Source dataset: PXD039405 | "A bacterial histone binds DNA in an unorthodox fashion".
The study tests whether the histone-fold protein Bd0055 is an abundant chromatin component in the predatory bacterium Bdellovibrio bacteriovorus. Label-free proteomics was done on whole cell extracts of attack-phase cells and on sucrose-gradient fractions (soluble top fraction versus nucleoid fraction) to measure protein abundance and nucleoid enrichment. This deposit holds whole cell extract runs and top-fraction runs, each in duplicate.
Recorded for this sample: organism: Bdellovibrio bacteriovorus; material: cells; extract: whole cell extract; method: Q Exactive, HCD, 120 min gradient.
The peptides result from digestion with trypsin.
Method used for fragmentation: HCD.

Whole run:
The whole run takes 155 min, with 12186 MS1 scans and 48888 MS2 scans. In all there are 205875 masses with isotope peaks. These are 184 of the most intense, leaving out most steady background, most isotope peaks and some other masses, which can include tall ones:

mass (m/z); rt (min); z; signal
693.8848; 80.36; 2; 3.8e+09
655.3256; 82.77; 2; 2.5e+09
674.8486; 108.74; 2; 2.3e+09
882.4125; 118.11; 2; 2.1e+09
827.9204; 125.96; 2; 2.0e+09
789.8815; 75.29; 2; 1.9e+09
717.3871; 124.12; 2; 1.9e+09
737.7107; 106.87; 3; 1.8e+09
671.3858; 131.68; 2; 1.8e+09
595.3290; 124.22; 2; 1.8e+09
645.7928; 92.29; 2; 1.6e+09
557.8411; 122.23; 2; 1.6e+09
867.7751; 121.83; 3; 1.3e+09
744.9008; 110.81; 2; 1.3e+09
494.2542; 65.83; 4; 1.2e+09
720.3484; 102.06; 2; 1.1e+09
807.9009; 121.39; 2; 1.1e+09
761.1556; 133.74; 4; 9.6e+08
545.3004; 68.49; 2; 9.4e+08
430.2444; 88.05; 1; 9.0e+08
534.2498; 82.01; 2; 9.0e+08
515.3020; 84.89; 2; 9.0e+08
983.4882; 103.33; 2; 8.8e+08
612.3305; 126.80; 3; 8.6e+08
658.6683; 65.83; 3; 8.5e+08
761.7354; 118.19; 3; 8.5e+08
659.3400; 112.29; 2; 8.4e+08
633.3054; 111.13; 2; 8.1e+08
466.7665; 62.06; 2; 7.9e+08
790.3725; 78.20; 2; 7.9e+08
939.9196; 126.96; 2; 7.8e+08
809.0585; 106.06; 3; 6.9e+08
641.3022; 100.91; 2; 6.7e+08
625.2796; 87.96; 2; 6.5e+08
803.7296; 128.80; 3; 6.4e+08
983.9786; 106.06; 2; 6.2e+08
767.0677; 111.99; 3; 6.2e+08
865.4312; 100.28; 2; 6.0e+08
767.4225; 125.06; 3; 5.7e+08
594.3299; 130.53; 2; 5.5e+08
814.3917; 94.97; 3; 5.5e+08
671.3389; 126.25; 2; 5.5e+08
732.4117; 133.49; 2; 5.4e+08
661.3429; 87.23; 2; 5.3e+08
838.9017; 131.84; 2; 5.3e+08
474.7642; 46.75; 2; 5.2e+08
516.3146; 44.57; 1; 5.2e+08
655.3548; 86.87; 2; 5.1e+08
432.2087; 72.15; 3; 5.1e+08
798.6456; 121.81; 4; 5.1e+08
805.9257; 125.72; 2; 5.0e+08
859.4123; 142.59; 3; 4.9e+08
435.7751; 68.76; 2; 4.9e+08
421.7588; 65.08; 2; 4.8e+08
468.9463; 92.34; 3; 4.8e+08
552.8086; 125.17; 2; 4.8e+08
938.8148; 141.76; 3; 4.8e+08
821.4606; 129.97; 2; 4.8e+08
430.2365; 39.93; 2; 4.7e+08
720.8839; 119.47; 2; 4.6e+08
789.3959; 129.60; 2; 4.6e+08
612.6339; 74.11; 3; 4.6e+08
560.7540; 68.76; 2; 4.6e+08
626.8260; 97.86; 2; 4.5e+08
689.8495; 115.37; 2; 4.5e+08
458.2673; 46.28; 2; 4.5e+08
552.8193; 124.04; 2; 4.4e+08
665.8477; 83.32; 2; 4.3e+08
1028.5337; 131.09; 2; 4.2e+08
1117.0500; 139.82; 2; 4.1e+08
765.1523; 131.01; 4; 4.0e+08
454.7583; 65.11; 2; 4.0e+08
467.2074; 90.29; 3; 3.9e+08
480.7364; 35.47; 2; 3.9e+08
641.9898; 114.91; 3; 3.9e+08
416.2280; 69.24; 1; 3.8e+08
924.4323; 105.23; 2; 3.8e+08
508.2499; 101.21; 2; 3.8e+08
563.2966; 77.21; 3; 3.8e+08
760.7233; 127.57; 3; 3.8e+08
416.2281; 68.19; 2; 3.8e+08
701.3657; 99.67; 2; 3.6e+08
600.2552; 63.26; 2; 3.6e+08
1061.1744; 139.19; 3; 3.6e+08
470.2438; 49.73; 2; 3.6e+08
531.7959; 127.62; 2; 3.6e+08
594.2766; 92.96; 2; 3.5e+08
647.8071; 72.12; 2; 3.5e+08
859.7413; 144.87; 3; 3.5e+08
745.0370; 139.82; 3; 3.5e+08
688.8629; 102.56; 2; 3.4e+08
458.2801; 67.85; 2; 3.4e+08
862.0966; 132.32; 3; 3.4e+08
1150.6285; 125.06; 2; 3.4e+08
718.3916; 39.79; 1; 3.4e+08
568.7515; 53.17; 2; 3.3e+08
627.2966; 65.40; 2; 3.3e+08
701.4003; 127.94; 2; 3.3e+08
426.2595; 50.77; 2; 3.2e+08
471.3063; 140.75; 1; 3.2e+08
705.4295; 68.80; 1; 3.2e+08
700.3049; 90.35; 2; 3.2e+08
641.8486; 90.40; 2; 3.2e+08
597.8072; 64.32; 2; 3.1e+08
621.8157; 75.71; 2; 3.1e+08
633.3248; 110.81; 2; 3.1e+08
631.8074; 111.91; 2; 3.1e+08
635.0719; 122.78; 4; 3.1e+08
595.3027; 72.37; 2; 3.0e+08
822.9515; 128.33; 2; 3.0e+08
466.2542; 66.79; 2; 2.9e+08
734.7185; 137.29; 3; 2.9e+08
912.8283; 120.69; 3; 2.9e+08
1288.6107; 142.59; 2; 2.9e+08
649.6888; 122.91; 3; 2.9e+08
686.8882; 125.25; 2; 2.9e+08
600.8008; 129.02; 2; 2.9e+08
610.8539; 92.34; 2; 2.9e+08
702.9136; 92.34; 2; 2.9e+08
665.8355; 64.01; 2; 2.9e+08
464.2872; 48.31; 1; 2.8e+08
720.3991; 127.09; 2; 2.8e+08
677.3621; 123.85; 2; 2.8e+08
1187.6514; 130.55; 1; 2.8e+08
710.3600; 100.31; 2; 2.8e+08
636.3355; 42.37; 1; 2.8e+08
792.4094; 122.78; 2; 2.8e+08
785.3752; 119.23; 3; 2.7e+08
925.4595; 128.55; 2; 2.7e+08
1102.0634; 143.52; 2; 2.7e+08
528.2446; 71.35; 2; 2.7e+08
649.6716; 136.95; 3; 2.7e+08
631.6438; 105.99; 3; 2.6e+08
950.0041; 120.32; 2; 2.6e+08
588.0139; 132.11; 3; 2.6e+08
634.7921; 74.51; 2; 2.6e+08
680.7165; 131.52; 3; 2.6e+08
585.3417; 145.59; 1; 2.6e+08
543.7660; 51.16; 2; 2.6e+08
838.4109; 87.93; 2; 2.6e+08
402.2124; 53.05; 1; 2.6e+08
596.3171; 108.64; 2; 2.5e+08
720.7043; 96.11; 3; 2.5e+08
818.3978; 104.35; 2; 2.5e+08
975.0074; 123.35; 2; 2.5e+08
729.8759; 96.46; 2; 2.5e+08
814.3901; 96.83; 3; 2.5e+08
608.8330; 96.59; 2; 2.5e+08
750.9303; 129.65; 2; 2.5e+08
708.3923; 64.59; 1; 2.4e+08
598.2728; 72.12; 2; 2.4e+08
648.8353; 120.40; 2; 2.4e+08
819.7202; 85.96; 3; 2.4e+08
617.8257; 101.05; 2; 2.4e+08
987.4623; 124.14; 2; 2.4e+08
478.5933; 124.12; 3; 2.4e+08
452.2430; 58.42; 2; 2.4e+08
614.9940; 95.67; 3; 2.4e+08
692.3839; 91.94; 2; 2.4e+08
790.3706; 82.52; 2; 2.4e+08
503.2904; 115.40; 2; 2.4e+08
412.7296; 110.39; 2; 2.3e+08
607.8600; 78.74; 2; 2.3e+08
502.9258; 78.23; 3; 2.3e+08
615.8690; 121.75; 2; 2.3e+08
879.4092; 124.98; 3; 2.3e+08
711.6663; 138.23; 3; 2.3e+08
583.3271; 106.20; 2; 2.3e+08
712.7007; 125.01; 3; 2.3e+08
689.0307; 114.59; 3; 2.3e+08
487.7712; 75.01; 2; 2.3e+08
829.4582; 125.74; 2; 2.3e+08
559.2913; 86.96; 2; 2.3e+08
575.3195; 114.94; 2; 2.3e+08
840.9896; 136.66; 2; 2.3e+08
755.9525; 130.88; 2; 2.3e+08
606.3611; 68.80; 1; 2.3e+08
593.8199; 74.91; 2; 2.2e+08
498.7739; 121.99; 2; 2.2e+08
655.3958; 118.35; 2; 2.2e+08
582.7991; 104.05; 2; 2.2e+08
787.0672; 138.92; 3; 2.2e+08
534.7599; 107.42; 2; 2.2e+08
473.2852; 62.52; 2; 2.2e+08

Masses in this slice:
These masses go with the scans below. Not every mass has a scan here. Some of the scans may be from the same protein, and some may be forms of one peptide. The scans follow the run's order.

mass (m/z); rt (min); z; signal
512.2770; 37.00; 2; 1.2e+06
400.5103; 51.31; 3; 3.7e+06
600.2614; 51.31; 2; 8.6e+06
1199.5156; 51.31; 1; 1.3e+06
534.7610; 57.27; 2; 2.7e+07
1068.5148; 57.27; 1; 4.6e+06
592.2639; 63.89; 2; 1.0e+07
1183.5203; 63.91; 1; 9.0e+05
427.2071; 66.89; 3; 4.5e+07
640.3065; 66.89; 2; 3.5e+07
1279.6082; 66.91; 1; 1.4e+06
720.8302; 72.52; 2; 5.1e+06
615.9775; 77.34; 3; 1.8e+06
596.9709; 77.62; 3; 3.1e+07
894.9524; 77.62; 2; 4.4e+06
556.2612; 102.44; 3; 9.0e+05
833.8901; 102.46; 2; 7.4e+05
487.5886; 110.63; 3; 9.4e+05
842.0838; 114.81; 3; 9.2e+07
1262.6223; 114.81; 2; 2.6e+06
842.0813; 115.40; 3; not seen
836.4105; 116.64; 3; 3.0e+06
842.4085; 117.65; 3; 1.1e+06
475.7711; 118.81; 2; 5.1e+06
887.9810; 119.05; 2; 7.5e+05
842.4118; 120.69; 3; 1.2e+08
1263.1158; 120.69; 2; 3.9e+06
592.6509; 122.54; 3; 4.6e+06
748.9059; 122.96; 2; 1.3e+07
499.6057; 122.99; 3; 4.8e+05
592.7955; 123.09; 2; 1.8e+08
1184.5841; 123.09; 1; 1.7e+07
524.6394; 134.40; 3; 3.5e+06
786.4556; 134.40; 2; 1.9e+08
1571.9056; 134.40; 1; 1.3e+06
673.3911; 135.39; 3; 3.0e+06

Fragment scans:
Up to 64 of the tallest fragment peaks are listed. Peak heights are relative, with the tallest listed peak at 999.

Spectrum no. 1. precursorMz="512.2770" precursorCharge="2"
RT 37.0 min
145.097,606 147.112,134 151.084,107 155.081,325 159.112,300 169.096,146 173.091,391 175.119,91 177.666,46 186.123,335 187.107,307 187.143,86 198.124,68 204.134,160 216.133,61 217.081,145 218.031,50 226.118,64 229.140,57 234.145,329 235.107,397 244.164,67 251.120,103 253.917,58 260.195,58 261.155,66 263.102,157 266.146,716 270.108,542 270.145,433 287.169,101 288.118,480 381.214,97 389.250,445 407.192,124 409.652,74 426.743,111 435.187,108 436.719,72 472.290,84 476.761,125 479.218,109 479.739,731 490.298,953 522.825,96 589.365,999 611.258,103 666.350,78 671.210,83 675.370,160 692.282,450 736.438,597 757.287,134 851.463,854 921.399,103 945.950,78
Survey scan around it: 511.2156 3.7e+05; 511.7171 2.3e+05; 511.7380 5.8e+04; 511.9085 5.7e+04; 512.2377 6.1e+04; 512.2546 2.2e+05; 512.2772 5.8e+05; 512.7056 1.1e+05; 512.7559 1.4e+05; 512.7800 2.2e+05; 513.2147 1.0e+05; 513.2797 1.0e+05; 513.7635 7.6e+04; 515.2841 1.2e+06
Assigned peaks: y1 +K = 147.112; y2 +G = 204.134; y3 +K(cam) = 389.250; y4 +T = 490.298; y5 +V = 589.365; y6 +F = 736.438; y7 +D = 851.463; y8^2 +T = 476.761; b2 +AT = 173.091; b3 +D = 288.118; b4 +F = 435.187; y2-H2O = 186.123; y2-NH3 = 187.107; y4-H2O = 472.290; b2-H2O = 155.081; b3-H2O = 270.108; a2 = 145.097; a4 = 407.192; internal TD = 217.081; internal DF-CO = 235.107; internal DF = 263.102; internal TK(cam) = 287.169
Proposed sequence: ATDFVTK(cam)GK
How sure: 70%
Also possible: none of these 30%

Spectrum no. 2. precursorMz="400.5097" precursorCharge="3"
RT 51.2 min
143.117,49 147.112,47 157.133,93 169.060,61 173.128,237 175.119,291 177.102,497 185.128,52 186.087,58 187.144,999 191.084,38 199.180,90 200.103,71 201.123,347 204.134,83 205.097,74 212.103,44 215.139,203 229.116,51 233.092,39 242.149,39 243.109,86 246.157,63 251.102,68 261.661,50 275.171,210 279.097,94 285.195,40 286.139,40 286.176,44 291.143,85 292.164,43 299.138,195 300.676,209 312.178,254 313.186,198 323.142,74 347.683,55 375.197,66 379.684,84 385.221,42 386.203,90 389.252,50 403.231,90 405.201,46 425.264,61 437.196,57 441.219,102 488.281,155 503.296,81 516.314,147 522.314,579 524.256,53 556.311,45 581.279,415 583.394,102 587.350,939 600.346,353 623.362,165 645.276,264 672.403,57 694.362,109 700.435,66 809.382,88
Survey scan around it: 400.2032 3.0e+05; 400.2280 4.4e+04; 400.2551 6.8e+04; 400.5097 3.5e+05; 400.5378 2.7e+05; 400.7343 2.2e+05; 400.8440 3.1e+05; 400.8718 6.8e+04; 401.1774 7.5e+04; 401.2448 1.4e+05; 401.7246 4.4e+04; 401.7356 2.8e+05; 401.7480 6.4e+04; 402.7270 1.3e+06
Assigned peaks: y1 +R = 175.119; y2 +H = 312.178; y3 +E = 441.219; y5 +GM(ox) = 645.276; y5^2 = 323.142; y6^2 +L = 379.684; y7^2 +D = 437.196; y4-CH4SO = 524.256; y5-CH4SO = 581.279; y5-CH4SO^2 = 291.143; y6-CH4SO = 694.362; y6-CH4SO^2 = 347.683; y7-CH4SO^2 = 405.201; a2 = 299.138
Proposed sequence: YYDLGM(ox)EHR
How sure: 90%
Likely co-fragmented peptide: GAAIIEAR, charge 2, m/z 400.74; its peaks: b3 = 200.103; y2 = 246.157; b4 = 313.186; y3 = 375.197; y4 = 488.281; y6 = 672.403

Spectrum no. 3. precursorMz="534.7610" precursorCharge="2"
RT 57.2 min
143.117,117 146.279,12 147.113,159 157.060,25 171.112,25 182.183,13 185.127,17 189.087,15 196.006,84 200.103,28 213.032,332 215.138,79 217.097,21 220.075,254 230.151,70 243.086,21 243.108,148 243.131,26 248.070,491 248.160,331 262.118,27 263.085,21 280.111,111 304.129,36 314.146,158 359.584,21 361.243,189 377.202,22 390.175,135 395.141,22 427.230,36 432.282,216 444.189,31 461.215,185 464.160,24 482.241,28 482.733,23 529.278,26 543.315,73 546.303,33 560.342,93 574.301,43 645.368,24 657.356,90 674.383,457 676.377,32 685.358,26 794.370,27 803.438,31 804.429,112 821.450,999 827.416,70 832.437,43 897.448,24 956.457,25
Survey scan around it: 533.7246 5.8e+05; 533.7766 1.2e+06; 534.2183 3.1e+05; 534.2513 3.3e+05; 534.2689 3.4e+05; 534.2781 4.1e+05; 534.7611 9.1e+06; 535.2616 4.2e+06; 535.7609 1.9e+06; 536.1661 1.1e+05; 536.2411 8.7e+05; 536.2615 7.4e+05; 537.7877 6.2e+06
Assigned peaks: y1 +K = 147.113; y2 +T = 248.160; y3 +L = 361.243; y4 +A = 432.282; y5 +Q = 560.342; y6 +N = 674.383; y7 +F = 821.450; b2 +SC(cam) = 248.070; b3 +F = 395.141; y2-H2O = 230.151; y5-NH3 = 543.315; y6-NH3 = 657.356; y7-H2O = 803.438; y7-NH3 = 804.429; y8-H2O^2 = 482.241; y8-NH3^2 = 482.733; a2 = 220.075; internal AL = 185.127; internal QA = 200.103; internal LT = 215.138; internal NQ = 243.108; internal FN = 262.118; internal NQA = 314.146; internal FNQ = 390.175; internal NQAL = 427.230; internal FNQA = 461.215
Proposed sequence: SC(cam)FNQALTK
How sure: 99%

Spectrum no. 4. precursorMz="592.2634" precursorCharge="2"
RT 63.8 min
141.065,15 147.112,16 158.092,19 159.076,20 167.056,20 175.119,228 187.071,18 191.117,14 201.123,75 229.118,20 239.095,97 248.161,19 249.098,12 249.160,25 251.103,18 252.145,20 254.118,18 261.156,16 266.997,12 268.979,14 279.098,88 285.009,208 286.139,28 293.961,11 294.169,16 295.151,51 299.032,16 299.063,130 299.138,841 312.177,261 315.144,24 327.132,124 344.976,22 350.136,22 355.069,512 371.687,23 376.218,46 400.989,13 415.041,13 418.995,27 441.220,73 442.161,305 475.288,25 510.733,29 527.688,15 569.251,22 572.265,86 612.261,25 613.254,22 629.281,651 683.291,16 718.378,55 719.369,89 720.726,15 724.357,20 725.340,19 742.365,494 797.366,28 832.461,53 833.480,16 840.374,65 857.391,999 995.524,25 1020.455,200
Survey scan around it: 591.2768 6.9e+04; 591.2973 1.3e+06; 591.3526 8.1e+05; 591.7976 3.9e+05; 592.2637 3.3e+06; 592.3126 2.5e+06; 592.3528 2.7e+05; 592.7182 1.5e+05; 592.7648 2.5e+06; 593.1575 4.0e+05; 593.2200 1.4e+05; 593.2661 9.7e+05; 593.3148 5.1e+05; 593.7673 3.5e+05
Against scan 2, this peptide measures about 16.00 Da lighter. Shared peaks include that scan's y1, y2 and y3. Moved by the same mass, divided by the ion's charge: scan 2's y5 to 629.281, y5^2 to 315.144, y6^2 to 371.687.
Assigned peaks: y1 +R = 175.119; y2 +H = 312.177; y3 +E = 441.220; y4 +M = 572.265; y5 +G = 629.281; y5^2 = 315.144; y6 +L = 742.365; y6^2 = 371.687; y7 +D = 857.391; y8 +Y = 1020.455; y8^2 = 510.733; b2 +YY = 327.132; b3 +D = 442.161; b5 +LG = 612.261; y1-NH3 = 158.092; y2-H2O = 294.169; y2-NH3 = 295.151; y6-H2O = 724.357; y6-NH3 = 725.340; y7-NH3 = 840.374; a2 = 299.138; internal DL-CO = 201.123; internal DL = 229.118; internal YD-CO = 251.103; internal YD = 279.098; internal DLG = 286.139
Proposed sequence: YYDLGMEHR
How sure: 99%

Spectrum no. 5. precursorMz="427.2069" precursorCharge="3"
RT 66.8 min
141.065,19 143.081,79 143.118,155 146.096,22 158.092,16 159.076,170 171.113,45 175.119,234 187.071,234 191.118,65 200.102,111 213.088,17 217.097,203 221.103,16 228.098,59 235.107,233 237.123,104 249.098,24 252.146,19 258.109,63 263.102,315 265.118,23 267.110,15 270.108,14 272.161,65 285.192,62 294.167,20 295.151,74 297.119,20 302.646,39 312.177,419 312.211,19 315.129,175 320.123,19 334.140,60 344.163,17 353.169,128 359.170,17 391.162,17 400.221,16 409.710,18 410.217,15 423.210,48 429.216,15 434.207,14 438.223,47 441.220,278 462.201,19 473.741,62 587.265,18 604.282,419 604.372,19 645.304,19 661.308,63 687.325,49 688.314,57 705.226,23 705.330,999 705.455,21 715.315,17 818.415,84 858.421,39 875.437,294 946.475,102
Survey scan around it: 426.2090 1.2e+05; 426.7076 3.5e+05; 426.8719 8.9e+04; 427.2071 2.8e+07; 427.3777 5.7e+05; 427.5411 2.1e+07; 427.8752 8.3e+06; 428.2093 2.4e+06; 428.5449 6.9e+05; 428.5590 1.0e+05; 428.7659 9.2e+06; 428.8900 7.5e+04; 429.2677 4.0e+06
Assigned peaks: y1 +R = 175.119; y2 +H = 312.177; y3 +E = 441.220; y4 +Y = 604.282; y4^2 = 302.646; y5 +T = 705.330; y5^2 = 353.169; y6 +I = 818.415; y6^2 = 409.710; y7 +G = 875.437; y7^2 = 438.223; y8 +A = 946.475; y8^2 = 473.741; b2 +FD = 263.102; b3 +A = 334.140; b5 +AG = 462.201; y1-NH3 = 158.092; y2-H2O = 294.167; y2-NH3 = 295.151; y3-H2O = 423.210; y5-H2O = 687.325; y5-H2O^2 = 344.163; y7-H2O^2 = 429.216; a2 = 235.107; a5 = 434.207; internal AA = 143.081; internal GI-CO = 143.118; internal DA-CO = 159.076; internal GI = 171.113; internal DA = 187.071; internal AAG = 200.102; internal TY-CO = 237.123; internal EH-H2O = 249.098; internal DAA = 258.109; internal TY = 265.118; internal EH = 267.110; internal GIT = 272.161; internal DAAG = 315.129
Proposed sequence: FDAAGITYEHR
How sure: 99%

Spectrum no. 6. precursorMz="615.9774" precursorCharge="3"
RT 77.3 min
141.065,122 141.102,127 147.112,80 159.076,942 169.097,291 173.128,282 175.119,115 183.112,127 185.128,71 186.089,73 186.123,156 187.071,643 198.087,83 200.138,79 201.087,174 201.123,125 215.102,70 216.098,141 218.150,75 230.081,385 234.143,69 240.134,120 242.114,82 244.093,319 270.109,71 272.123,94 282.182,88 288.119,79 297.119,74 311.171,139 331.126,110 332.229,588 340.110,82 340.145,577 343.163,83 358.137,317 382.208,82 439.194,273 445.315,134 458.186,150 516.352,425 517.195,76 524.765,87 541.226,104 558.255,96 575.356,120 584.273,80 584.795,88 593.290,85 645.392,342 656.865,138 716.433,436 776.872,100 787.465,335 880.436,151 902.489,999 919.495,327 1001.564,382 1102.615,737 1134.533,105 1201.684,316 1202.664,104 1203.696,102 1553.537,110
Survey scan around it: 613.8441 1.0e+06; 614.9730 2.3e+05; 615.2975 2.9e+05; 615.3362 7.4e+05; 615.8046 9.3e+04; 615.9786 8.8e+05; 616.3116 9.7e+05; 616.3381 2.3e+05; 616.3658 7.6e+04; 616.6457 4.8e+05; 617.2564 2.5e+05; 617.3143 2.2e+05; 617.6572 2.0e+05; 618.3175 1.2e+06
Assigned peaks: y1 +K = 147.112; y2 +K(cam) = 332.229; y3 +I = 445.315; y4 +A = 516.352; y5 +E = 645.392; y6 +A = 716.433; y7 +A = 787.465; y8 +D = 902.489; y9 +V = 1001.564; y10 +T = 1102.615; y11 +V = 1201.684; b2 +DA = 187.071; b3 +T = 288.119; b5 +ND = 517.195; y12-NH3^2 = 656.865; b3-H2O = 270.109; a2 = 159.076; internal VT-CO = 173.128; internal VT-H2O = 183.112; internal AI = 185.128; internal TN-H2O = 198.087; internal AE = 201.087; internal VT = 201.123; internal VD = 215.102; internal TN = 216.098; internal DQ = 244.093; internal AAE = 272.123; internal TND = 331.126; internal DQV = 343.163; internal NDQ = 358.137
Proposed sequence: DATNDQVTVDAAEAIK(cam)K
How sure: 75%
Also possible: DATNDQVTVDAAEAIKK(cam) 15%

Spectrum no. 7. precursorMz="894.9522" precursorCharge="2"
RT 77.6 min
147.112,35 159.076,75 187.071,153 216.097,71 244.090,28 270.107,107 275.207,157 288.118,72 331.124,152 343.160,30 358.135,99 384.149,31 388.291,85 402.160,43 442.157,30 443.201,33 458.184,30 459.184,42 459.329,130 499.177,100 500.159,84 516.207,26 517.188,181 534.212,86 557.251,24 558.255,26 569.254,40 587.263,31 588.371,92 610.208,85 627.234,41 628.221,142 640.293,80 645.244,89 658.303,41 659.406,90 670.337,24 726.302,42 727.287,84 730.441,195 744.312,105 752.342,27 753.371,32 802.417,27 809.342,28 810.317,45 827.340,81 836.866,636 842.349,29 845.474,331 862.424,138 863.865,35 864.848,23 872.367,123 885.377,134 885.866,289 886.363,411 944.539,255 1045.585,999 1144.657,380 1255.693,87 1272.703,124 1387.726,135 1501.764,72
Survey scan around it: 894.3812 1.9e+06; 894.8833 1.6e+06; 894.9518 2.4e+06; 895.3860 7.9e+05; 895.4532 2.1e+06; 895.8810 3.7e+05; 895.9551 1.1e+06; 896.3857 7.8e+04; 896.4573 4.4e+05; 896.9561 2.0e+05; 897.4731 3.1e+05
Assigned peaks: y1 +K = 147.112; y2 +K = 275.207; y3 +I = 388.291; y4 +A = 459.329; y5 +E = 588.371; y6 +A = 659.406; y7 +A = 730.441; y8 +D = 845.474; y9 +V = 944.539; y10 +T = 1045.585; y11 +V = 1144.657; y12 +Q = 1272.703; y13 +D = 1387.726; y14 +N = 1501.764; b2 +DA = 187.071; b3 +T = 288.118; b4 +N = 402.160; b5 +D = 517.188; b6 +Q = 645.244; b7 +V = 744.312; y12-NH3 = 1255.693; b3-H2O = 270.107; b4-H2O = 384.149; b5-H2O = 499.177; b5-NH3 = 500.159; b6-H2O = 627.234; b6-NH3 = 628.221; b7-H2O = 726.302; b7-NH3 = 727.287; b8-H2O = 827.340; a2 = 159.076; internal TN = 216.097; internal DQ = 244.090; internal TND = 331.124; internal DQV = 343.160; internal NDQ = 358.135; internal TNDQ = 459.184
Proposed sequence: DATNDQVTVDAAEAIKK
How sure: 99%

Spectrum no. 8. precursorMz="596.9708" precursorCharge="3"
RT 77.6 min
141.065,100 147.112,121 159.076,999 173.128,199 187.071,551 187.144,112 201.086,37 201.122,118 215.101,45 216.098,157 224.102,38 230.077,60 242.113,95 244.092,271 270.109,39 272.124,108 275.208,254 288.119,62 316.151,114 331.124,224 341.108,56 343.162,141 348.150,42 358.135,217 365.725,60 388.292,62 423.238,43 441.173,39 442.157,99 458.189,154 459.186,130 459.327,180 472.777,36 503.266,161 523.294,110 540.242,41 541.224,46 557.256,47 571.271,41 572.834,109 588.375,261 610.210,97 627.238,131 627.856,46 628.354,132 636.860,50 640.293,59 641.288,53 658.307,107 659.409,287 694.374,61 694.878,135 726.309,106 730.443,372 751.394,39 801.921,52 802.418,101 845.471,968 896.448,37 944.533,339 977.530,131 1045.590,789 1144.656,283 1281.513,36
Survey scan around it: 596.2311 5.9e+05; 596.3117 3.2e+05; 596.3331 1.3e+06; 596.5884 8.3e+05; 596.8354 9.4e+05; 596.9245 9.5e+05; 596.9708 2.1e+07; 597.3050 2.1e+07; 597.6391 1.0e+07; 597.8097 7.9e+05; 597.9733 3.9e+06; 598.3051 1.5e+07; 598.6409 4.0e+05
Same neutral mass as scan 7, in a different charge state and at about the same time. Recurring here: scan 7's y4, y5, y6, y7, y8, y9, y10 and y11.
Assigned peaks: y1 +K = 147.112; y2 +K = 275.208; y3 +I = 388.292; y4 +A = 459.327; y5 +E = 588.375; y6 +A = 659.409; y7 +A = 730.443; y7^2 = 365.725; y8 +D = 845.471; y8^2 = 423.238; y9 +V = 944.533; y9^2 = 472.777; y10 +T = 1045.590; y10^2 = 523.294; y11 +V = 1144.656; y11^2 = 572.834; y12^2 +Q = 636.860; y13^2 +D = 694.374; y14^2 +N = 751.394; y15^2 +T = 801.921; b2 +DA = 187.071; b3 +T = 288.119; y12-H2O^2 = 627.856; y12-NH3^2 = 628.354; b3-H2O = 270.109; b6-H2O = 627.238; b7-H2O = 726.309; a2 = 159.076; internal VT-CO = 173.128; internal AE = 201.086; internal VT = 201.122; internal VD = 215.101; internal TN = 216.098; internal ND = 230.077; internal DQ = 244.092; internal AAE = 272.124; internal TVD = 316.151; internal TND = 331.124; internal DQV = 343.162; internal NDQ = 358.135; internal TNDQ = 459.186
Proposed sequence: DATNDQVTVDAAEAIKK
How sure: 99%

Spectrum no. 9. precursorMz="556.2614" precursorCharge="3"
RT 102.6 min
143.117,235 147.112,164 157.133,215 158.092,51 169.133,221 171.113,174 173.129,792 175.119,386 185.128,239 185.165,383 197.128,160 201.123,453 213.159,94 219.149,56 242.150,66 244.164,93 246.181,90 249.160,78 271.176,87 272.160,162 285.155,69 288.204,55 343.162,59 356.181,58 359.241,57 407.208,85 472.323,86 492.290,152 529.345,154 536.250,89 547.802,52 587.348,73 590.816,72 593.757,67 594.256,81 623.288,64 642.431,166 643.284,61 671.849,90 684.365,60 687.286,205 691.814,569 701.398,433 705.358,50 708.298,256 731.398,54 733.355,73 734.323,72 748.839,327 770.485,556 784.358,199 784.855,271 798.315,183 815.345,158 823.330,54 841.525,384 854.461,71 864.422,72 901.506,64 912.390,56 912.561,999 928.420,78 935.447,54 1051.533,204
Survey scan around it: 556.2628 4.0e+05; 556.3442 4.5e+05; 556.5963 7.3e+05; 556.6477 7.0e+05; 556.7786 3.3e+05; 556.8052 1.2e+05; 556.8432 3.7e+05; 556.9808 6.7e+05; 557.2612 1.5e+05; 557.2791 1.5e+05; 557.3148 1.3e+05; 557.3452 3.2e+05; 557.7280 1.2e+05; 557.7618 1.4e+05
Assigned peaks: y1 +R = 175.119; y3 +MT = 407.208; y4 +E = 536.250; y6 +GD = 708.298; y7 +D = 823.330; y10^2 +VE(na)L = 593.757; y11^2 +V = 643.284; y12^2 +P = 691.814; y13^2 +N = 748.839; y14^2 +A = 784.358; b2 +VA = 171.113; b3 +N = 285.155; y1-NH3 = 158.092; a2 = 143.117; y10^2 M+1 = 594.256; y14^2 M+1 = 784.855
Proposed sequence: VANPVVELDGDEMTR + a sodium ion in place of a proton (+21.982 Da) (site open)
How sure: 90%

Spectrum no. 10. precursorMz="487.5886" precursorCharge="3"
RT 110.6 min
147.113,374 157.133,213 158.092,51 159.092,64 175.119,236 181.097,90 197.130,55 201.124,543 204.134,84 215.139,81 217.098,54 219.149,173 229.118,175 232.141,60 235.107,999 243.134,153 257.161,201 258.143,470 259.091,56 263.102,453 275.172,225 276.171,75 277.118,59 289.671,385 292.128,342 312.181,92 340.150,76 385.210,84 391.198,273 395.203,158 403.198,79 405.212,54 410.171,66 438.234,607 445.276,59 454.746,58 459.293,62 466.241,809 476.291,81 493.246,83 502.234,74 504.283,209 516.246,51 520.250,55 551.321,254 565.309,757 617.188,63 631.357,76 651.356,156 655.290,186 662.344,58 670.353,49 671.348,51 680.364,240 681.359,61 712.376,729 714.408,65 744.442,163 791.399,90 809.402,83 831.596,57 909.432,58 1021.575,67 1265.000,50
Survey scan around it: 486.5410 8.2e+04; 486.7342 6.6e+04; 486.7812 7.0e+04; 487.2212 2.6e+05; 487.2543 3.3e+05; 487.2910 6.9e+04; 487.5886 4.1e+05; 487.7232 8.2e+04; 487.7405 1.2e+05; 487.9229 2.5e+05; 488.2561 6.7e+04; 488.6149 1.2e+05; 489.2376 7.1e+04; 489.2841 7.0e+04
Assigned peaks: y1 +K = 147.113; y2 +Q = 275.172; y3 +Y = 438.234; y4 +I = 551.321; y5 +E = 680.364; y6 +E = 809.402; y6^2 = 405.212; b2 +FK = 276.171; b3 +D = 391.198; b4 +I = 504.283; b5 +F = 651.356; b7 +EE = 909.432; y2-H2O = 257.161; y2-NH3 = 258.143; y5-H2O = 662.344; y6-H2O = 791.399; a4 = 476.291
Proposed sequence: FKDIFEEIYQK with an M+1 precursor
How sure: 99%

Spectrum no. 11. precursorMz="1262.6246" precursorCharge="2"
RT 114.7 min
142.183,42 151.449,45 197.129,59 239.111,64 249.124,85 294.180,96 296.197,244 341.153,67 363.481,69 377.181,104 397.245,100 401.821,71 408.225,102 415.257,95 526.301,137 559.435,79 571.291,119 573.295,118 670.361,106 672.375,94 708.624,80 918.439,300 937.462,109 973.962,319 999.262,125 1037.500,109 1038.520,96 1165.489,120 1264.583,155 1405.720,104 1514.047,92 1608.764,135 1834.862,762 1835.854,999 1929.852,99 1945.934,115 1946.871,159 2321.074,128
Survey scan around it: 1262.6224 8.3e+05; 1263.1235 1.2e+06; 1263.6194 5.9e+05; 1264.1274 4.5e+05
Assigned peaks: y2 +FK = 294.180; y3 +N = 408.225; y4 +Y = 571.291; y5 +V = 670.361; y8 +THE = 1037.500; y14 = 1608.764; y16 +PE = 1834.862; b4 = 415.257; y7-H2O = 918.439; b2-H2O = 197.129; b3-H2O = 296.197; b4-H2O = 397.245; b6-H2O = 672.375; internal TFQ = 377.181; y16 M+1 = 1835.854
Proposed sequence: LTVTFQPENGGETITHEVYNFK
How sure: 90%

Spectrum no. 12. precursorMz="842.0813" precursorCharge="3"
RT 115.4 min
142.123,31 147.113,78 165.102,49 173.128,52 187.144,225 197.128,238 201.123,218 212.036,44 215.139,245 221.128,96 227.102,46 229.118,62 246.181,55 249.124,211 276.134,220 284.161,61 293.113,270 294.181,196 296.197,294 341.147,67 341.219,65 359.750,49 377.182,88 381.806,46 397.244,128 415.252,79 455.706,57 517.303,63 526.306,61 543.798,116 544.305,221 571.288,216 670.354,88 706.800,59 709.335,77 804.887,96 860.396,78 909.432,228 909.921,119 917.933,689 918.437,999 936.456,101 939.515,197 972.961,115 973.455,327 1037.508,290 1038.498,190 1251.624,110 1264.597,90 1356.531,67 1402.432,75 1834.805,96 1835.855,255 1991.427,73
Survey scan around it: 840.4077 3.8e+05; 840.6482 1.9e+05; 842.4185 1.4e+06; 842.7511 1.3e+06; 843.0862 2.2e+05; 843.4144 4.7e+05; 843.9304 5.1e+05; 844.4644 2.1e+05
Same neutral mass as scan 11, at another charge. Recurring here: that scan's b4, y2, y4, y5 and y8.
Assigned peaks: y1 +K = 147.113; y2 +F = 294.181; y4 +YN = 571.288; y5 +V = 670.354; y7 +HE = 936.456; y8 +T = 1037.508; y10 +TI = 1251.624; y14^2 = 804.887; y16^2 +PE = 917.933; b2 +LT = 215.139; b4 +VT = 415.252; y7-H2O = 918.437; y15-H2O^2 = 860.396; y16-NH3^2 = 909.432; y17-H2O^2 = 972.961; y17-NH3^2 = 973.455; b2-H2O = 197.128; b3-H2O = 296.197; b4-H2O = 397.244; b5-H2O = 544.305; a2 = 187.144; internal TV-CO = 173.128; internal TV = 201.123; internal TF-CO = 221.128; internal PE = 227.102; internal EV = 229.118; internal TF = 249.124; internal FQ = 276.134; internal PEN = 341.147; internal TFQ = 377.182
Proposed sequence: LTVTFQPENGGETITHEVYNFK
How sure: 99%

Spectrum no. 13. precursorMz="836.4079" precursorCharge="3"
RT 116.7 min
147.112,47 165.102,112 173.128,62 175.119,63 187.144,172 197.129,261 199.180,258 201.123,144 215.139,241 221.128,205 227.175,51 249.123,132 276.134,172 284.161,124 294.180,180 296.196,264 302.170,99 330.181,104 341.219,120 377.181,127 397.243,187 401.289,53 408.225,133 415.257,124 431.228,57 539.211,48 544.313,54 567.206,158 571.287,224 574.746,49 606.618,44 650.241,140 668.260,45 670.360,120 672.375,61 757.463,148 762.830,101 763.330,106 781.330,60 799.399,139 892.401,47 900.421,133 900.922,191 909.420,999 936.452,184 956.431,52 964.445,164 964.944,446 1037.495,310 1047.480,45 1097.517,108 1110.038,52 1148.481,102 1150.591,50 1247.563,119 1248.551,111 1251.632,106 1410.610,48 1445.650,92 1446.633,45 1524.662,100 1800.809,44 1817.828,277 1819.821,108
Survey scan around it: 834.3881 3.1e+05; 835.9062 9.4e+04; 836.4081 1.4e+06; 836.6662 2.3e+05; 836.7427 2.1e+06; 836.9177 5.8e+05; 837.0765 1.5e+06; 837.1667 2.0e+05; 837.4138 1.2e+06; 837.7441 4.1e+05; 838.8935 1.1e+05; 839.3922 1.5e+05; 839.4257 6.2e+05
Compared with scan 12, the neutral mass is about 17.02 Da lighter. Recurring here: that scan's b4, y1, y2, y4, y5, y7, y8 and y10. Shifted by that mass, divided by the ion's charge: that scan's y16^2 to 909.420.
Assigned peaks: y1 +K = 147.112; y2 +F = 294.180; y3 +N = 408.225; y4 +Y = 571.287; y5 +V = 670.360; y6 +E = 799.399; y7 +H = 936.452; y8 +T = 1037.495; y9 +I = 1150.591; y10 +T = 1251.632; y16 = 1817.828; y16^2 = 909.420; y19^2 +TFQ = 1097.517; b2 +LT = 215.139; b4 +VT = 415.257; y16-NH3 = 1800.809; y16-H2O^2 = 900.421; y17-H2O^2 = 964.445; y17-NH3^2 = 964.944; b2-H2O = 197.129; b3-H2O = 296.196; b4-H2O = 397.243; b5-H2O = 544.313; b6-H2O = 672.375; a2 = 187.144; internal TV-CO = 173.128; internal TV = 201.123; internal TF-CO = 221.128; internal TF = 249.123; internal FQ = 276.134; internal TVT-H2O = 284.161; internal TVT = 302.170; internal TFQ = 377.181; internal PEN(-nh3)GGE = 567.206; y16-H2O^2 M+1 = 900.922
Proposed sequence: LTVTFQPEN(-nh3)GGETITHEVYNFK
How sure: 70%
Also possible: none of these 30%

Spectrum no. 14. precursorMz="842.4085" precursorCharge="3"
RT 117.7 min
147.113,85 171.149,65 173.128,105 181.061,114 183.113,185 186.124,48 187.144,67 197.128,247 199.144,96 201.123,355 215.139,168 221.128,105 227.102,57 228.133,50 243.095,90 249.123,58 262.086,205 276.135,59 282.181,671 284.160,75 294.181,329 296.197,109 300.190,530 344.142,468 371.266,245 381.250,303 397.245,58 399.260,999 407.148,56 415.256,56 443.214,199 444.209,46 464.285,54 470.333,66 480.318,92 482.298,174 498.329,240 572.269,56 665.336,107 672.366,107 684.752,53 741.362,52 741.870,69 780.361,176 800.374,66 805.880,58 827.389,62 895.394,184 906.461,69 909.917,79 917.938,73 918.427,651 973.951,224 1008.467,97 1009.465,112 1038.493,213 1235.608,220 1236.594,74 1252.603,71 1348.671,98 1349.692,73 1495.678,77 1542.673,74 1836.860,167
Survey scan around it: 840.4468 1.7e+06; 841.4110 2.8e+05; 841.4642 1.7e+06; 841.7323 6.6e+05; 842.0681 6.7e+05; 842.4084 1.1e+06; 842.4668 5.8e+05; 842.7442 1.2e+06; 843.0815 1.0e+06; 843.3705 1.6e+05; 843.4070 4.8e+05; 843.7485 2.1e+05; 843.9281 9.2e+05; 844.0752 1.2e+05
Against scan 11, this peptide measures about 0.97 Da heavier. Recurring here: that scan's b4 and y2. Moved by the same mass: scan 11's y4 to 572.269.
Assigned peaks: y1 +K = 147.113; y2 +F = 294.181; y4 +YN(deam) = 572.269; y6 +EV = 800.374; y8 +TH = 1038.493; y10 +TI = 1252.603; y13 +GGE = 1495.678; y16^2 +PEN = 918.427; b2 +LT = 215.139; b4 +VT = 415.256; y10-NH3 = 1235.608; y16-NH3^2 = 909.917; y17-NH3^2 = 973.951; b2-H2O = 197.128; b3-H2O = 296.197; b4-H2O = 397.245; b6-H2O = 672.366; b17-H2O = 1836.860; a2 = 187.144
Proposed sequence: LTVTFQPENGGETITHEVYN(deam)FK
How sure: 90%

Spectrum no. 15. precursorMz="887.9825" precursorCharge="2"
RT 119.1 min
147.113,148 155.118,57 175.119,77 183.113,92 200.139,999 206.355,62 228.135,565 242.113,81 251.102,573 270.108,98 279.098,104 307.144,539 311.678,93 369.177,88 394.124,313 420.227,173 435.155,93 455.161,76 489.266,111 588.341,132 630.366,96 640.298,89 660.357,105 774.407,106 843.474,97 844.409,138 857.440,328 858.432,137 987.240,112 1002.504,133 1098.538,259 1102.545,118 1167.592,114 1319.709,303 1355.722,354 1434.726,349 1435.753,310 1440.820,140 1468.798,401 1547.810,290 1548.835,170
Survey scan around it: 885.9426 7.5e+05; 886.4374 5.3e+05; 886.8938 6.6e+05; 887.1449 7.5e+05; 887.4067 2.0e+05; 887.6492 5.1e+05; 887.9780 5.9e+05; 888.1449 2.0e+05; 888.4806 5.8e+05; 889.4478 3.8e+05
Assigned peaks: y1 +K = 147.113; y2 +C(cam) = 307.144; y3 +I = 420.227; y5 +PI = 630.366; y11 = 1319.709; y11^2 = 660.357; y12 +D = 1434.726; y13 +L = 1547.810; y13^2 = 774.407; b2 +NI = 228.135; b12 = 1355.722; b13 +I = 1468.798; a2 = 200.139; a13 = 1440.820
Proposed sequence: NILDGTVFREPIIC(cam)K
How sure: 99%

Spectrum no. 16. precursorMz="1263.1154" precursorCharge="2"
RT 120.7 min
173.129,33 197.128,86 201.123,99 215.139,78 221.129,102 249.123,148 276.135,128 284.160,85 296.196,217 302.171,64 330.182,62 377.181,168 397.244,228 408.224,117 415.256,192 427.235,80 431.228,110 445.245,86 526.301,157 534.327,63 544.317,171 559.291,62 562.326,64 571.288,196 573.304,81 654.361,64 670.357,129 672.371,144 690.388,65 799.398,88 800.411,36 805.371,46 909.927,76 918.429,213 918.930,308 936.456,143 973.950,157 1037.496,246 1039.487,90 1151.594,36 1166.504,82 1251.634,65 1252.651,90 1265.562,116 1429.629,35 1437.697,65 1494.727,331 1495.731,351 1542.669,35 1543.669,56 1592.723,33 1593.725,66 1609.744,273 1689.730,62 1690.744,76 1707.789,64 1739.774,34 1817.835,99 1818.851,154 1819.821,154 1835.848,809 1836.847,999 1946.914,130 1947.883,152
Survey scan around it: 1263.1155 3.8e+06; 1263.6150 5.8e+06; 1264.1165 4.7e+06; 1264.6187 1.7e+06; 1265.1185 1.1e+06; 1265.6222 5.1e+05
The same neutral mass as scan 14, at another charge, but 3 min later. A modification may sit on another residue here, which would move the fragments between the two sites. Recurring here: scan 14's b2, b4 and y16^2.
Assigned peaks: y3 +NFK = 408.224; y4 +Y = 571.288; y5 +V = 670.357; y6 +E = 799.398; y7 +H = 936.456; y8 +T = 1037.496; y10 +TI = 1251.634; y12 +GE = 1437.697; y13 +G = 1494.727; y14 +N(deam) = 1609.744; y14^2 = 805.371; y16 +PE = 1835.848; y16^2 = 918.429; b2 +LT = 215.139; b4 +VT = 415.256; b5 +F = 562.326; b6 +Q = 690.388; y14-NH3 = 1592.723; y16-H2O = 1817.835; y16-NH3^2 = 909.927; y17-NH3^2 = 973.950; b2-H2O = 197.128; b3-H2O = 296.196; b4-H2O = 397.244; b5-H2O = 544.317; b6-H2O = 672.371; a5 = 534.327; internal TV-CO = 173.129; internal TV = 201.123; internal TF-CO = 221.129; internal TF = 249.123; internal FQ = 276.135; internal TVT-H2O = 284.160; internal TVT = 302.171; internal TFQ = 377.181; y16^2 M+1 = 918.930; y13 M+1 = 1495.731; y16-H2O M+1 = 1818.851; y16 M+1 = 1836.847
Proposed sequence: LTVTFQPEN(deam)GGETITHEVYNFK
How sure: 98%

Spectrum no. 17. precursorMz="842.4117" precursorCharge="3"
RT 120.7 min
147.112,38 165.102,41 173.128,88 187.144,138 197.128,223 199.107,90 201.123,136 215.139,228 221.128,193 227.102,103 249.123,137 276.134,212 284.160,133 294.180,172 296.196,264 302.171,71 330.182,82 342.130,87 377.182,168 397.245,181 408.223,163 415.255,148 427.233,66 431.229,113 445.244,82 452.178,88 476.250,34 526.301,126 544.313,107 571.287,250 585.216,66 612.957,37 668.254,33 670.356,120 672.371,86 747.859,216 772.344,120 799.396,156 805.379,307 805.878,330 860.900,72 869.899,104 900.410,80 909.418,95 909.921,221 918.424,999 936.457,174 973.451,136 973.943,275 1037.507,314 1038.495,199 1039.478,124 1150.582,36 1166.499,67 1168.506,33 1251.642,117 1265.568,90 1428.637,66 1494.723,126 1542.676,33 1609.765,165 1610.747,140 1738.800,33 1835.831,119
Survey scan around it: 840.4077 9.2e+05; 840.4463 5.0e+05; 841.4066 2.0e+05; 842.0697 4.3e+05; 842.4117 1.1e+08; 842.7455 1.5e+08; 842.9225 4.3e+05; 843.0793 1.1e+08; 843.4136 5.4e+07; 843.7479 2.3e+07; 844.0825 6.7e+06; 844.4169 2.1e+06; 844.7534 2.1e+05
The same neutral mass as scan 16, at another charge and at about the same time. The peaks in common include scan 16's y7, y8, y10, y13, y14, y14^2, y16 and y16^2.
Assigned peaks: y1 +K = 147.112; y2 +F = 294.180; y3 +N = 408.223; y4 +Y = 571.287; y5 +V = 670.356; y6 +E = 799.396; y7 +H = 936.457; y8 +T = 1037.507; y9 +I = 1150.582; y10 +T = 1251.642; y13 +GGE = 1494.723; y13^2 = 747.859; y14 +N(deam) = 1609.765; y14^2 = 805.379; y15 +E = 1738.800; y15^2 = 869.899; y16 +P = 1835.831; y16^2 = 918.424; b2 +LT = 215.139; b4 +VT = 415.255; y15-H2O^2 = 860.900; y16-H2O^2 = 909.418; y16-NH3^2 = 909.921; y17-H2O^2 = 973.451; y17-NH3^2 = 973.943; b2-H2O = 197.128; b3-H2O = 296.196; b4-H2O = 397.245; b5-H2O = 544.313; b6-H2O = 672.371; a2 = 187.144; internal TV-CO = 173.128; internal PE-CO = 199.107; internal TV = 201.123; internal TF-CO = 221.128; internal PE = 227.102; internal TF = 249.123; internal FQ = 276.134; internal TVT-H2O = 284.160; internal TVT = 302.171; internal PEN(deam) = 342.130; internal TFQ = 377.182; internal VTFQ = 476.250; internal PEN(deam)GGE = 585.216; y14^2 M+1 = 805.878
Proposed sequence: LTVTFQPEN(deam)GGETITHEVYNFK
How sure: 99%

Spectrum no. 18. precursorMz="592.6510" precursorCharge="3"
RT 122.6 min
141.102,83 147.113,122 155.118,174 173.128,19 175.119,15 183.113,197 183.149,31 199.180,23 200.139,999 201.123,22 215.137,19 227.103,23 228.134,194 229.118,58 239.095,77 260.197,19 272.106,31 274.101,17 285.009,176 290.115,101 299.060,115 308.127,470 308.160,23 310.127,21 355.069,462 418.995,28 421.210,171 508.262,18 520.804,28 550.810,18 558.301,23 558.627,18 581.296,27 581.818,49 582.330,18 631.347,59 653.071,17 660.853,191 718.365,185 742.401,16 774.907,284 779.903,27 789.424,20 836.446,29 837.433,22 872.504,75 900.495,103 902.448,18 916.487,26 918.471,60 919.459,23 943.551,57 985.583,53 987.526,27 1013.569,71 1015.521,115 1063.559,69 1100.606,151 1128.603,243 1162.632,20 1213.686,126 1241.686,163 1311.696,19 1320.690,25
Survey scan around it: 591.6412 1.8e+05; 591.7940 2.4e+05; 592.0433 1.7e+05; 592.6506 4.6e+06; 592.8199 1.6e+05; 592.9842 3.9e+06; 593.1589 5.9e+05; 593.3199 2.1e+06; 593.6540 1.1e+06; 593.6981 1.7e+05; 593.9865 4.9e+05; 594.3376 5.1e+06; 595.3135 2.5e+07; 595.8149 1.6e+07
Assigned peaks: no assignments
Proposed sequence: none found

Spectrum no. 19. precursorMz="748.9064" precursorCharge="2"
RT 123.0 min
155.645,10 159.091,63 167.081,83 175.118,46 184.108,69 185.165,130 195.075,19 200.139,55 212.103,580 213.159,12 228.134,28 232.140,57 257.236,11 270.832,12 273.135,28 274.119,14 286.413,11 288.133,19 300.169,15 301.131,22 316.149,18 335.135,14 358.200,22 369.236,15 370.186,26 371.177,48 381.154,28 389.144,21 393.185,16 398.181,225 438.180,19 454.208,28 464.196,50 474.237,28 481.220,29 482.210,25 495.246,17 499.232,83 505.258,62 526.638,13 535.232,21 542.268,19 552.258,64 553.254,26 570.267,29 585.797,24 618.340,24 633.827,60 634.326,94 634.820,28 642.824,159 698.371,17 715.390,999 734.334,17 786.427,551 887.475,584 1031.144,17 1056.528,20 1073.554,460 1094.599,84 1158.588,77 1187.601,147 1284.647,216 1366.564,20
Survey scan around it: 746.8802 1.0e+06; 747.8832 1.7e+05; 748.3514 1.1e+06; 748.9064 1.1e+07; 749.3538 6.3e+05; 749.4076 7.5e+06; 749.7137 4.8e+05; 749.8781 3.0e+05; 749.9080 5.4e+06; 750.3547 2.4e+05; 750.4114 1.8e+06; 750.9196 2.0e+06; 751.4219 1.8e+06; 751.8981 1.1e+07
Assigned peaks: y1 +R = 175.118; y2 +G = 232.140; y4 +C(cam)I = 505.258; y5 +I = 618.340; y6 +P = 715.390; y6^2 = 358.200; y7 +A = 786.427; y8 +T = 887.475; y9 +W = 1073.554; y10 +N = 1187.601; y11 +P = 1284.647; y11^2 = 642.824; b2 +LV = 213.159; y6-NH3 = 698.371; y9-NH3 = 1056.528; y11-H2O^2 = 633.827; a2 = 185.165; internal PN-CO = 184.108; internal PN = 212.103; internal NW-CO = 273.135; internal IC(cam) = 274.119; internal WT = 288.133; internal NW = 301.131; internal PIC(cam) = 371.177; internal PNW = 398.181; internal PNWT = 499.232; internal PNWTA = 570.267; imm. W = 159.091
Proposed sequence: LVPNWTAPIC(cam)IGR
How sure: 99%

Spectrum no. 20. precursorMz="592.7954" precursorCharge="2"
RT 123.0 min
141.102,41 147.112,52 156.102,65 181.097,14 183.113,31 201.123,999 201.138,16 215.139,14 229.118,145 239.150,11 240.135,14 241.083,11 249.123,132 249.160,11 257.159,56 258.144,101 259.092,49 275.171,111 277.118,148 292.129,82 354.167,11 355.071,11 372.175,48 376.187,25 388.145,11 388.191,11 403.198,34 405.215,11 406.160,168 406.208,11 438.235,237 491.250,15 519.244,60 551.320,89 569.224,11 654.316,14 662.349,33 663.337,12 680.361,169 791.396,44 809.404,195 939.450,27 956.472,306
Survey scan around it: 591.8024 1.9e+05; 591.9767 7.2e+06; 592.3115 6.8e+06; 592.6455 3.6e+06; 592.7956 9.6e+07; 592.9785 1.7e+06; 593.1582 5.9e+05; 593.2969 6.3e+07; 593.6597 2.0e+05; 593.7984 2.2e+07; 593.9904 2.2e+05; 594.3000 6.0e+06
Assigned peaks: y1 +K = 147.112; y2 +Q = 275.171; y3 +Y = 438.235; y4 +I = 551.320; y5 +E = 680.361; y6 +E = 809.404; y7 +F = 956.472; b2 +DI = 229.118; b3 +F = 376.187; y2-H2O = 257.159; y2-NH3 = 258.144; y5-H2O = 662.349; y5-NH3 = 663.337; y6-H2O = 791.396; y7-NH3 = 939.450; a2 = 201.123; internal EE-H2O = 241.083; internal FE-CO = 249.123; internal EE = 259.092; internal FE = 277.118; internal YQ = 292.129; internal EEI-H2O = 354.167; internal EEI = 372.175; internal IYQ = 405.215; internal FEE = 406.160; internal IFEE = 519.244
Proposed sequence: DIFEEIYQK
How sure: 99%

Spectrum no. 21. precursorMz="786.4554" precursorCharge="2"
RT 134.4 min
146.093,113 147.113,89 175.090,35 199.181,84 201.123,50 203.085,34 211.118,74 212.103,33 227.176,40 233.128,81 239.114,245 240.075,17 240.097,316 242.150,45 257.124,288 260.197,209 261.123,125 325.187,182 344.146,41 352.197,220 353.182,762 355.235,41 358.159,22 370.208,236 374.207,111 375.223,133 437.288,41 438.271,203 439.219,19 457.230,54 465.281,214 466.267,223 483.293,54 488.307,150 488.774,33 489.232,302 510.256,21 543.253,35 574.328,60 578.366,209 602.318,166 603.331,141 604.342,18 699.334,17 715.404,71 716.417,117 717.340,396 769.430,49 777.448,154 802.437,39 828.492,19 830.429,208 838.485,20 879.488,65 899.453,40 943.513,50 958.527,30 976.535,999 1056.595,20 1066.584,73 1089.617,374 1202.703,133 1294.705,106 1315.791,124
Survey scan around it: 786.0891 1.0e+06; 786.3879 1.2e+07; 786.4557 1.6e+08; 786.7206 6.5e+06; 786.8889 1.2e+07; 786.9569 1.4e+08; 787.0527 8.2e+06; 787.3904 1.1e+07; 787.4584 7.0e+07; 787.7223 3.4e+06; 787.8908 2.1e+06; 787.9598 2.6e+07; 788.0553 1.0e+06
Assigned peaks: y1 +K = 147.113; y2 +I = 260.197; y3 +D = 375.223; y4 +I = 488.307; y5 +D = 603.331; y6 +L = 716.417; y7 +Y = 879.488; y8 +P = 976.535; y8^2 = 488.774; y9 +L = 1089.617; y10 +I = 1202.703; y11 +L = 1315.791; b2 +QQ = 257.124; b3 +L = 370.208; b4 +I = 483.293; y8-H2O = 958.527; b2-H2O = 239.114; b2-NH3 = 240.097; b3-H2O = 352.197; b3-NH3 = 353.182; b4-H2O = 465.281; b4-NH3 = 466.267; b5-H2O = 578.366; b7-H2O = 838.485; b9-H2O = 1066.584; b11-H2O = 1294.705; prec-H2O^2 = 777.448; internal LI-CO = 199.181; internal LI = 227.176; internal PY-CO = 233.128; internal QL = 242.150; internal PY = 261.123; internal DID = 344.146; internal QLI = 355.235; internal LPY = 374.207; internal LDID = 457.230; internal PYLD = 489.232; internal PYLDI = 602.318; internal PYLDID = 717.340
Proposed sequence: QQLILPYLDIDIK
How sure: 99%

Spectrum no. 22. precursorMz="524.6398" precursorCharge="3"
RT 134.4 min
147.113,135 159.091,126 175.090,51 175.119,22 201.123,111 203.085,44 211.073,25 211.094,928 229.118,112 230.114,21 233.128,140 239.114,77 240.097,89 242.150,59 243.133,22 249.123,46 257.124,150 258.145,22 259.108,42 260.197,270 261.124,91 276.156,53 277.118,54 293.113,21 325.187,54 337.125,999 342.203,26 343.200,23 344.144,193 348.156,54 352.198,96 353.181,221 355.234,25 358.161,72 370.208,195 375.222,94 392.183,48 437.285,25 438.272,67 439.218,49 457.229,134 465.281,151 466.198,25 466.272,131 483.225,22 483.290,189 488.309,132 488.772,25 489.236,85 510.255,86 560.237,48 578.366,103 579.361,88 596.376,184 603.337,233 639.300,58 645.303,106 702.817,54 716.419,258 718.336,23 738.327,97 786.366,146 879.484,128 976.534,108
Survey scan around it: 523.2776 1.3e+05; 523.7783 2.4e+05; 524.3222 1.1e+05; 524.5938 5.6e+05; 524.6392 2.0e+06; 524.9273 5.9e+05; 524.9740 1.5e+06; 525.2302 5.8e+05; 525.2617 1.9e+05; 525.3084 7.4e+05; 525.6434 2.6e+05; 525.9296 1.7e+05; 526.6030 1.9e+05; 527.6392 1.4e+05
Same neutral mass as scan 21, in a different charge state and at about the same time. Shared peaks include scan 21's y2, y3, y4, y5, y6, y7, y8 and y8^2.
Assigned peaks: y1 +K = 147.113; y2 +I = 260.197; y3 +D = 375.222; y4 +I = 488.309; y5 +D = 603.337; y6 +L = 716.419; y7 +Y = 879.484; y8 +P = 976.534; y8^2 = 488.772; b2 +QQ = 257.124; b3 +L = 370.208; b4 +I = 483.290; b5 +L = 596.376; b2-H2O = 239.114; b2-NH3 = 240.097; b3-H2O = 352.198; b3-NH3 = 353.181; b4-H2O = 465.281; b5-H2O = 578.366; internal LD-CO = 201.123; internal LD = 229.118; internal PY-CO = 233.128; internal QL = 242.150; internal PY = 261.124; internal LDI = 342.203; internal DID = 344.144; internal QLI = 355.234; internal YLD = 392.183; internal LDID = 457.229; internal PYLD = 489.236
Proposed sequence: QQLILPYLDIDIK
How sure: 99%
Likely co-fragmented peptide: AMIEDLIFEAYEK, charge 3, m/z 524.59; its peaks: b2 = 203.085; y2 = 276.156; y3 = 439.218; y4 = 510.255; b5 = 560.237; y5 = 639.300; y6 = 786.366

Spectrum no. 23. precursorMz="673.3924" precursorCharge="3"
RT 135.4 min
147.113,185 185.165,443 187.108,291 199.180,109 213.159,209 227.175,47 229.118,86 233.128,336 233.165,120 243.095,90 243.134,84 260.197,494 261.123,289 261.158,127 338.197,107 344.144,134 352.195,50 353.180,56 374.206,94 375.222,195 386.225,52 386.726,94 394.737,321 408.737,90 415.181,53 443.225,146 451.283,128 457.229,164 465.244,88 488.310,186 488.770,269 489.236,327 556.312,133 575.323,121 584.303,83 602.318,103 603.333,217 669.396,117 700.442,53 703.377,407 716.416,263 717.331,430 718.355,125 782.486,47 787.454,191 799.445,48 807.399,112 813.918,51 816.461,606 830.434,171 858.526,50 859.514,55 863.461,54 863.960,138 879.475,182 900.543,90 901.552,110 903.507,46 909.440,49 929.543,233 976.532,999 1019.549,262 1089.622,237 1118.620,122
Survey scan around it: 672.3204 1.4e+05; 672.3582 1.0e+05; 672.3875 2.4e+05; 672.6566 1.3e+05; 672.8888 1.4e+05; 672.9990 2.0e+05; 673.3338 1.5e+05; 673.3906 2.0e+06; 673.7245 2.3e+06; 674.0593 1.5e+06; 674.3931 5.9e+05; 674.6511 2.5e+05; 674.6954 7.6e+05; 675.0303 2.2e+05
Against scan 22, the neutral mass is about 446.26 Da heavier. Shared peaks include scan 22's y2, y3, y4, y5, y6, y7, y8 and y8^2. Moved by the same mass: that scan's b2 to 703.377 (b5 here), b3 to 816.461 (b6 here), b4 to 929.543 (b7 here).
Assigned peaks: y1 +K = 147.113; y2 +I = 260.197; y3 +D = 375.222; y4 +I = 488.310; y5 +D = 603.333; y6 +L = 716.416; y7 +Y = 879.475; y8 +P = 976.532; y8^2 = 488.770; y9 +L = 1089.622; b2 +FI = 261.158; b4 +K(cm)Q = 575.323; b5 +Q = 703.377; b5^2 = 352.195; b6 +L = 816.461; b6^2 = 408.737; b7 +I = 929.543; b6-NH3 = 799.445; a2 = 233.165; a7 = 901.552; internal LI-CO = 199.180; internal LI = 227.175; internal LD = 229.118; internal PY-CO = 233.128; internal PY = 261.123; internal DID = 344.144; internal LPY = 374.206; internal K(cm)QQ = 443.225; internal LDID = 457.229; internal PYLD = 489.236; internal IK(cm)QQ = 556.312; internal PYLDI = 602.318
Proposed sequence: FIK(cm)QQLILPYLDIDIK
How sure: 75%
Also possible: none of these 25%

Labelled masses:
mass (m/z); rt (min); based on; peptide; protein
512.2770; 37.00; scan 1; ATDFVTK(cam)GK (uncertain); icdA, if the peptide is right
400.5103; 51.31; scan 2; YYDLGM(ox)EHR; icdA
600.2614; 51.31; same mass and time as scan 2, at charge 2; YYDLGM(ox)EHR; icdA
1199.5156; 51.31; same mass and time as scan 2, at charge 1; YYDLGM(ox)EHR; icdA
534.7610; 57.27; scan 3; SC(cam)FNQALTK; icdA
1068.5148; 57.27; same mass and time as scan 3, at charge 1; SC(cam)FNQALTK; icdA
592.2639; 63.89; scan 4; YYDLGMEHR; icdA
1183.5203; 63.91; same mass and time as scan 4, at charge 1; YYDLGMEHR; icdA
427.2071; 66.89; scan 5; FDAAGITYEHR; icdA
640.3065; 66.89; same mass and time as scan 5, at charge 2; FDAAGITYEHR; icdA
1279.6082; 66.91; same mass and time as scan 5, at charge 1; FDAAGITYEHR; icdA
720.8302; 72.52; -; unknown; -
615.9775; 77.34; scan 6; DATNDQVTVDAAEAIK(cam)K (site uncertain); icdA
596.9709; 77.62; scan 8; DATNDQVTVDAAEAIKK; icdA
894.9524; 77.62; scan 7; DATNDQVTVDAAEAIKK; icdA
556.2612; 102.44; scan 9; VANPVVELDGDEMTR + a sodium ion in place of a proton (+21.982 Da) (site open); icdA
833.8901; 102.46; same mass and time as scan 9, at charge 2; VANPVVELDGDEMTR + a sodium ion in place of a proton (+21.982 Da) (site open); icdA
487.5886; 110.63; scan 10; FKDIFEEIYQK with an M+1 precursor; icdA
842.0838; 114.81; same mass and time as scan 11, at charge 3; LTVTFQPENGGETITHEVYNFK; icdA
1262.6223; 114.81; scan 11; LTVTFQPENGGETITHEVYNFK; icdA
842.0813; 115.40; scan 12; LTVTFQPENGGETITHEVYNFK; icdA
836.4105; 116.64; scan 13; LTVTFQPEN(-nh3)GGETITHEVYNFK (uncertain); icdA, if the peptide is right
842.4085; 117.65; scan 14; LTVTFQPENGGETITHEVYN(deam)FK; icdA
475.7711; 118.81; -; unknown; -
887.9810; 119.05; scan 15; NILDGTVFREPIIC(cam)K; icdA
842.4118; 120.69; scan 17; LTVTFQPEN(deam)GGETITHEVYNFK; icdA
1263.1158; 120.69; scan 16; LTVTFQPEN(deam)GGETITHEVYNFK; icdA
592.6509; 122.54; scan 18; unknown; -
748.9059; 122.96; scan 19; LVPNWTAPIC(cam)IGR; icdA
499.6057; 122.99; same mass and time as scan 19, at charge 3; LVPNWTAPIC(cam)IGR; icdA
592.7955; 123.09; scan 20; DIFEEIYQK; icdA
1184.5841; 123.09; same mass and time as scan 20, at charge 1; DIFEEIYQK; icdA
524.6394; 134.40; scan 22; QQLILPYLDIDIK; icdA
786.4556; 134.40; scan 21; QQLILPYLDIDIK; icdA
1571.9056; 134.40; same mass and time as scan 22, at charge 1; QQLILPYLDIDIK; icdA
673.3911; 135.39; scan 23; FIK(cm)QQLILPYLDIDIK (uncertain); icdA, if the peptide is right

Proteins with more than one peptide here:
- Scans 2, 3, 4, 5, 6, 7, 8, 9, 10, 11, 12, 14, 15, 16, 17, 19, 20, 21 and 22: 11 peptides of Isocitrate dehydrogenase [NADP] (icdA, Q6MH39). These scans cover residues 6-20, 28-66, 101-115, 120-132, 152-173, 194-202, 222-232 and 238-248 of its 409 residues. Scans 1, 13 and 23 may belong here too.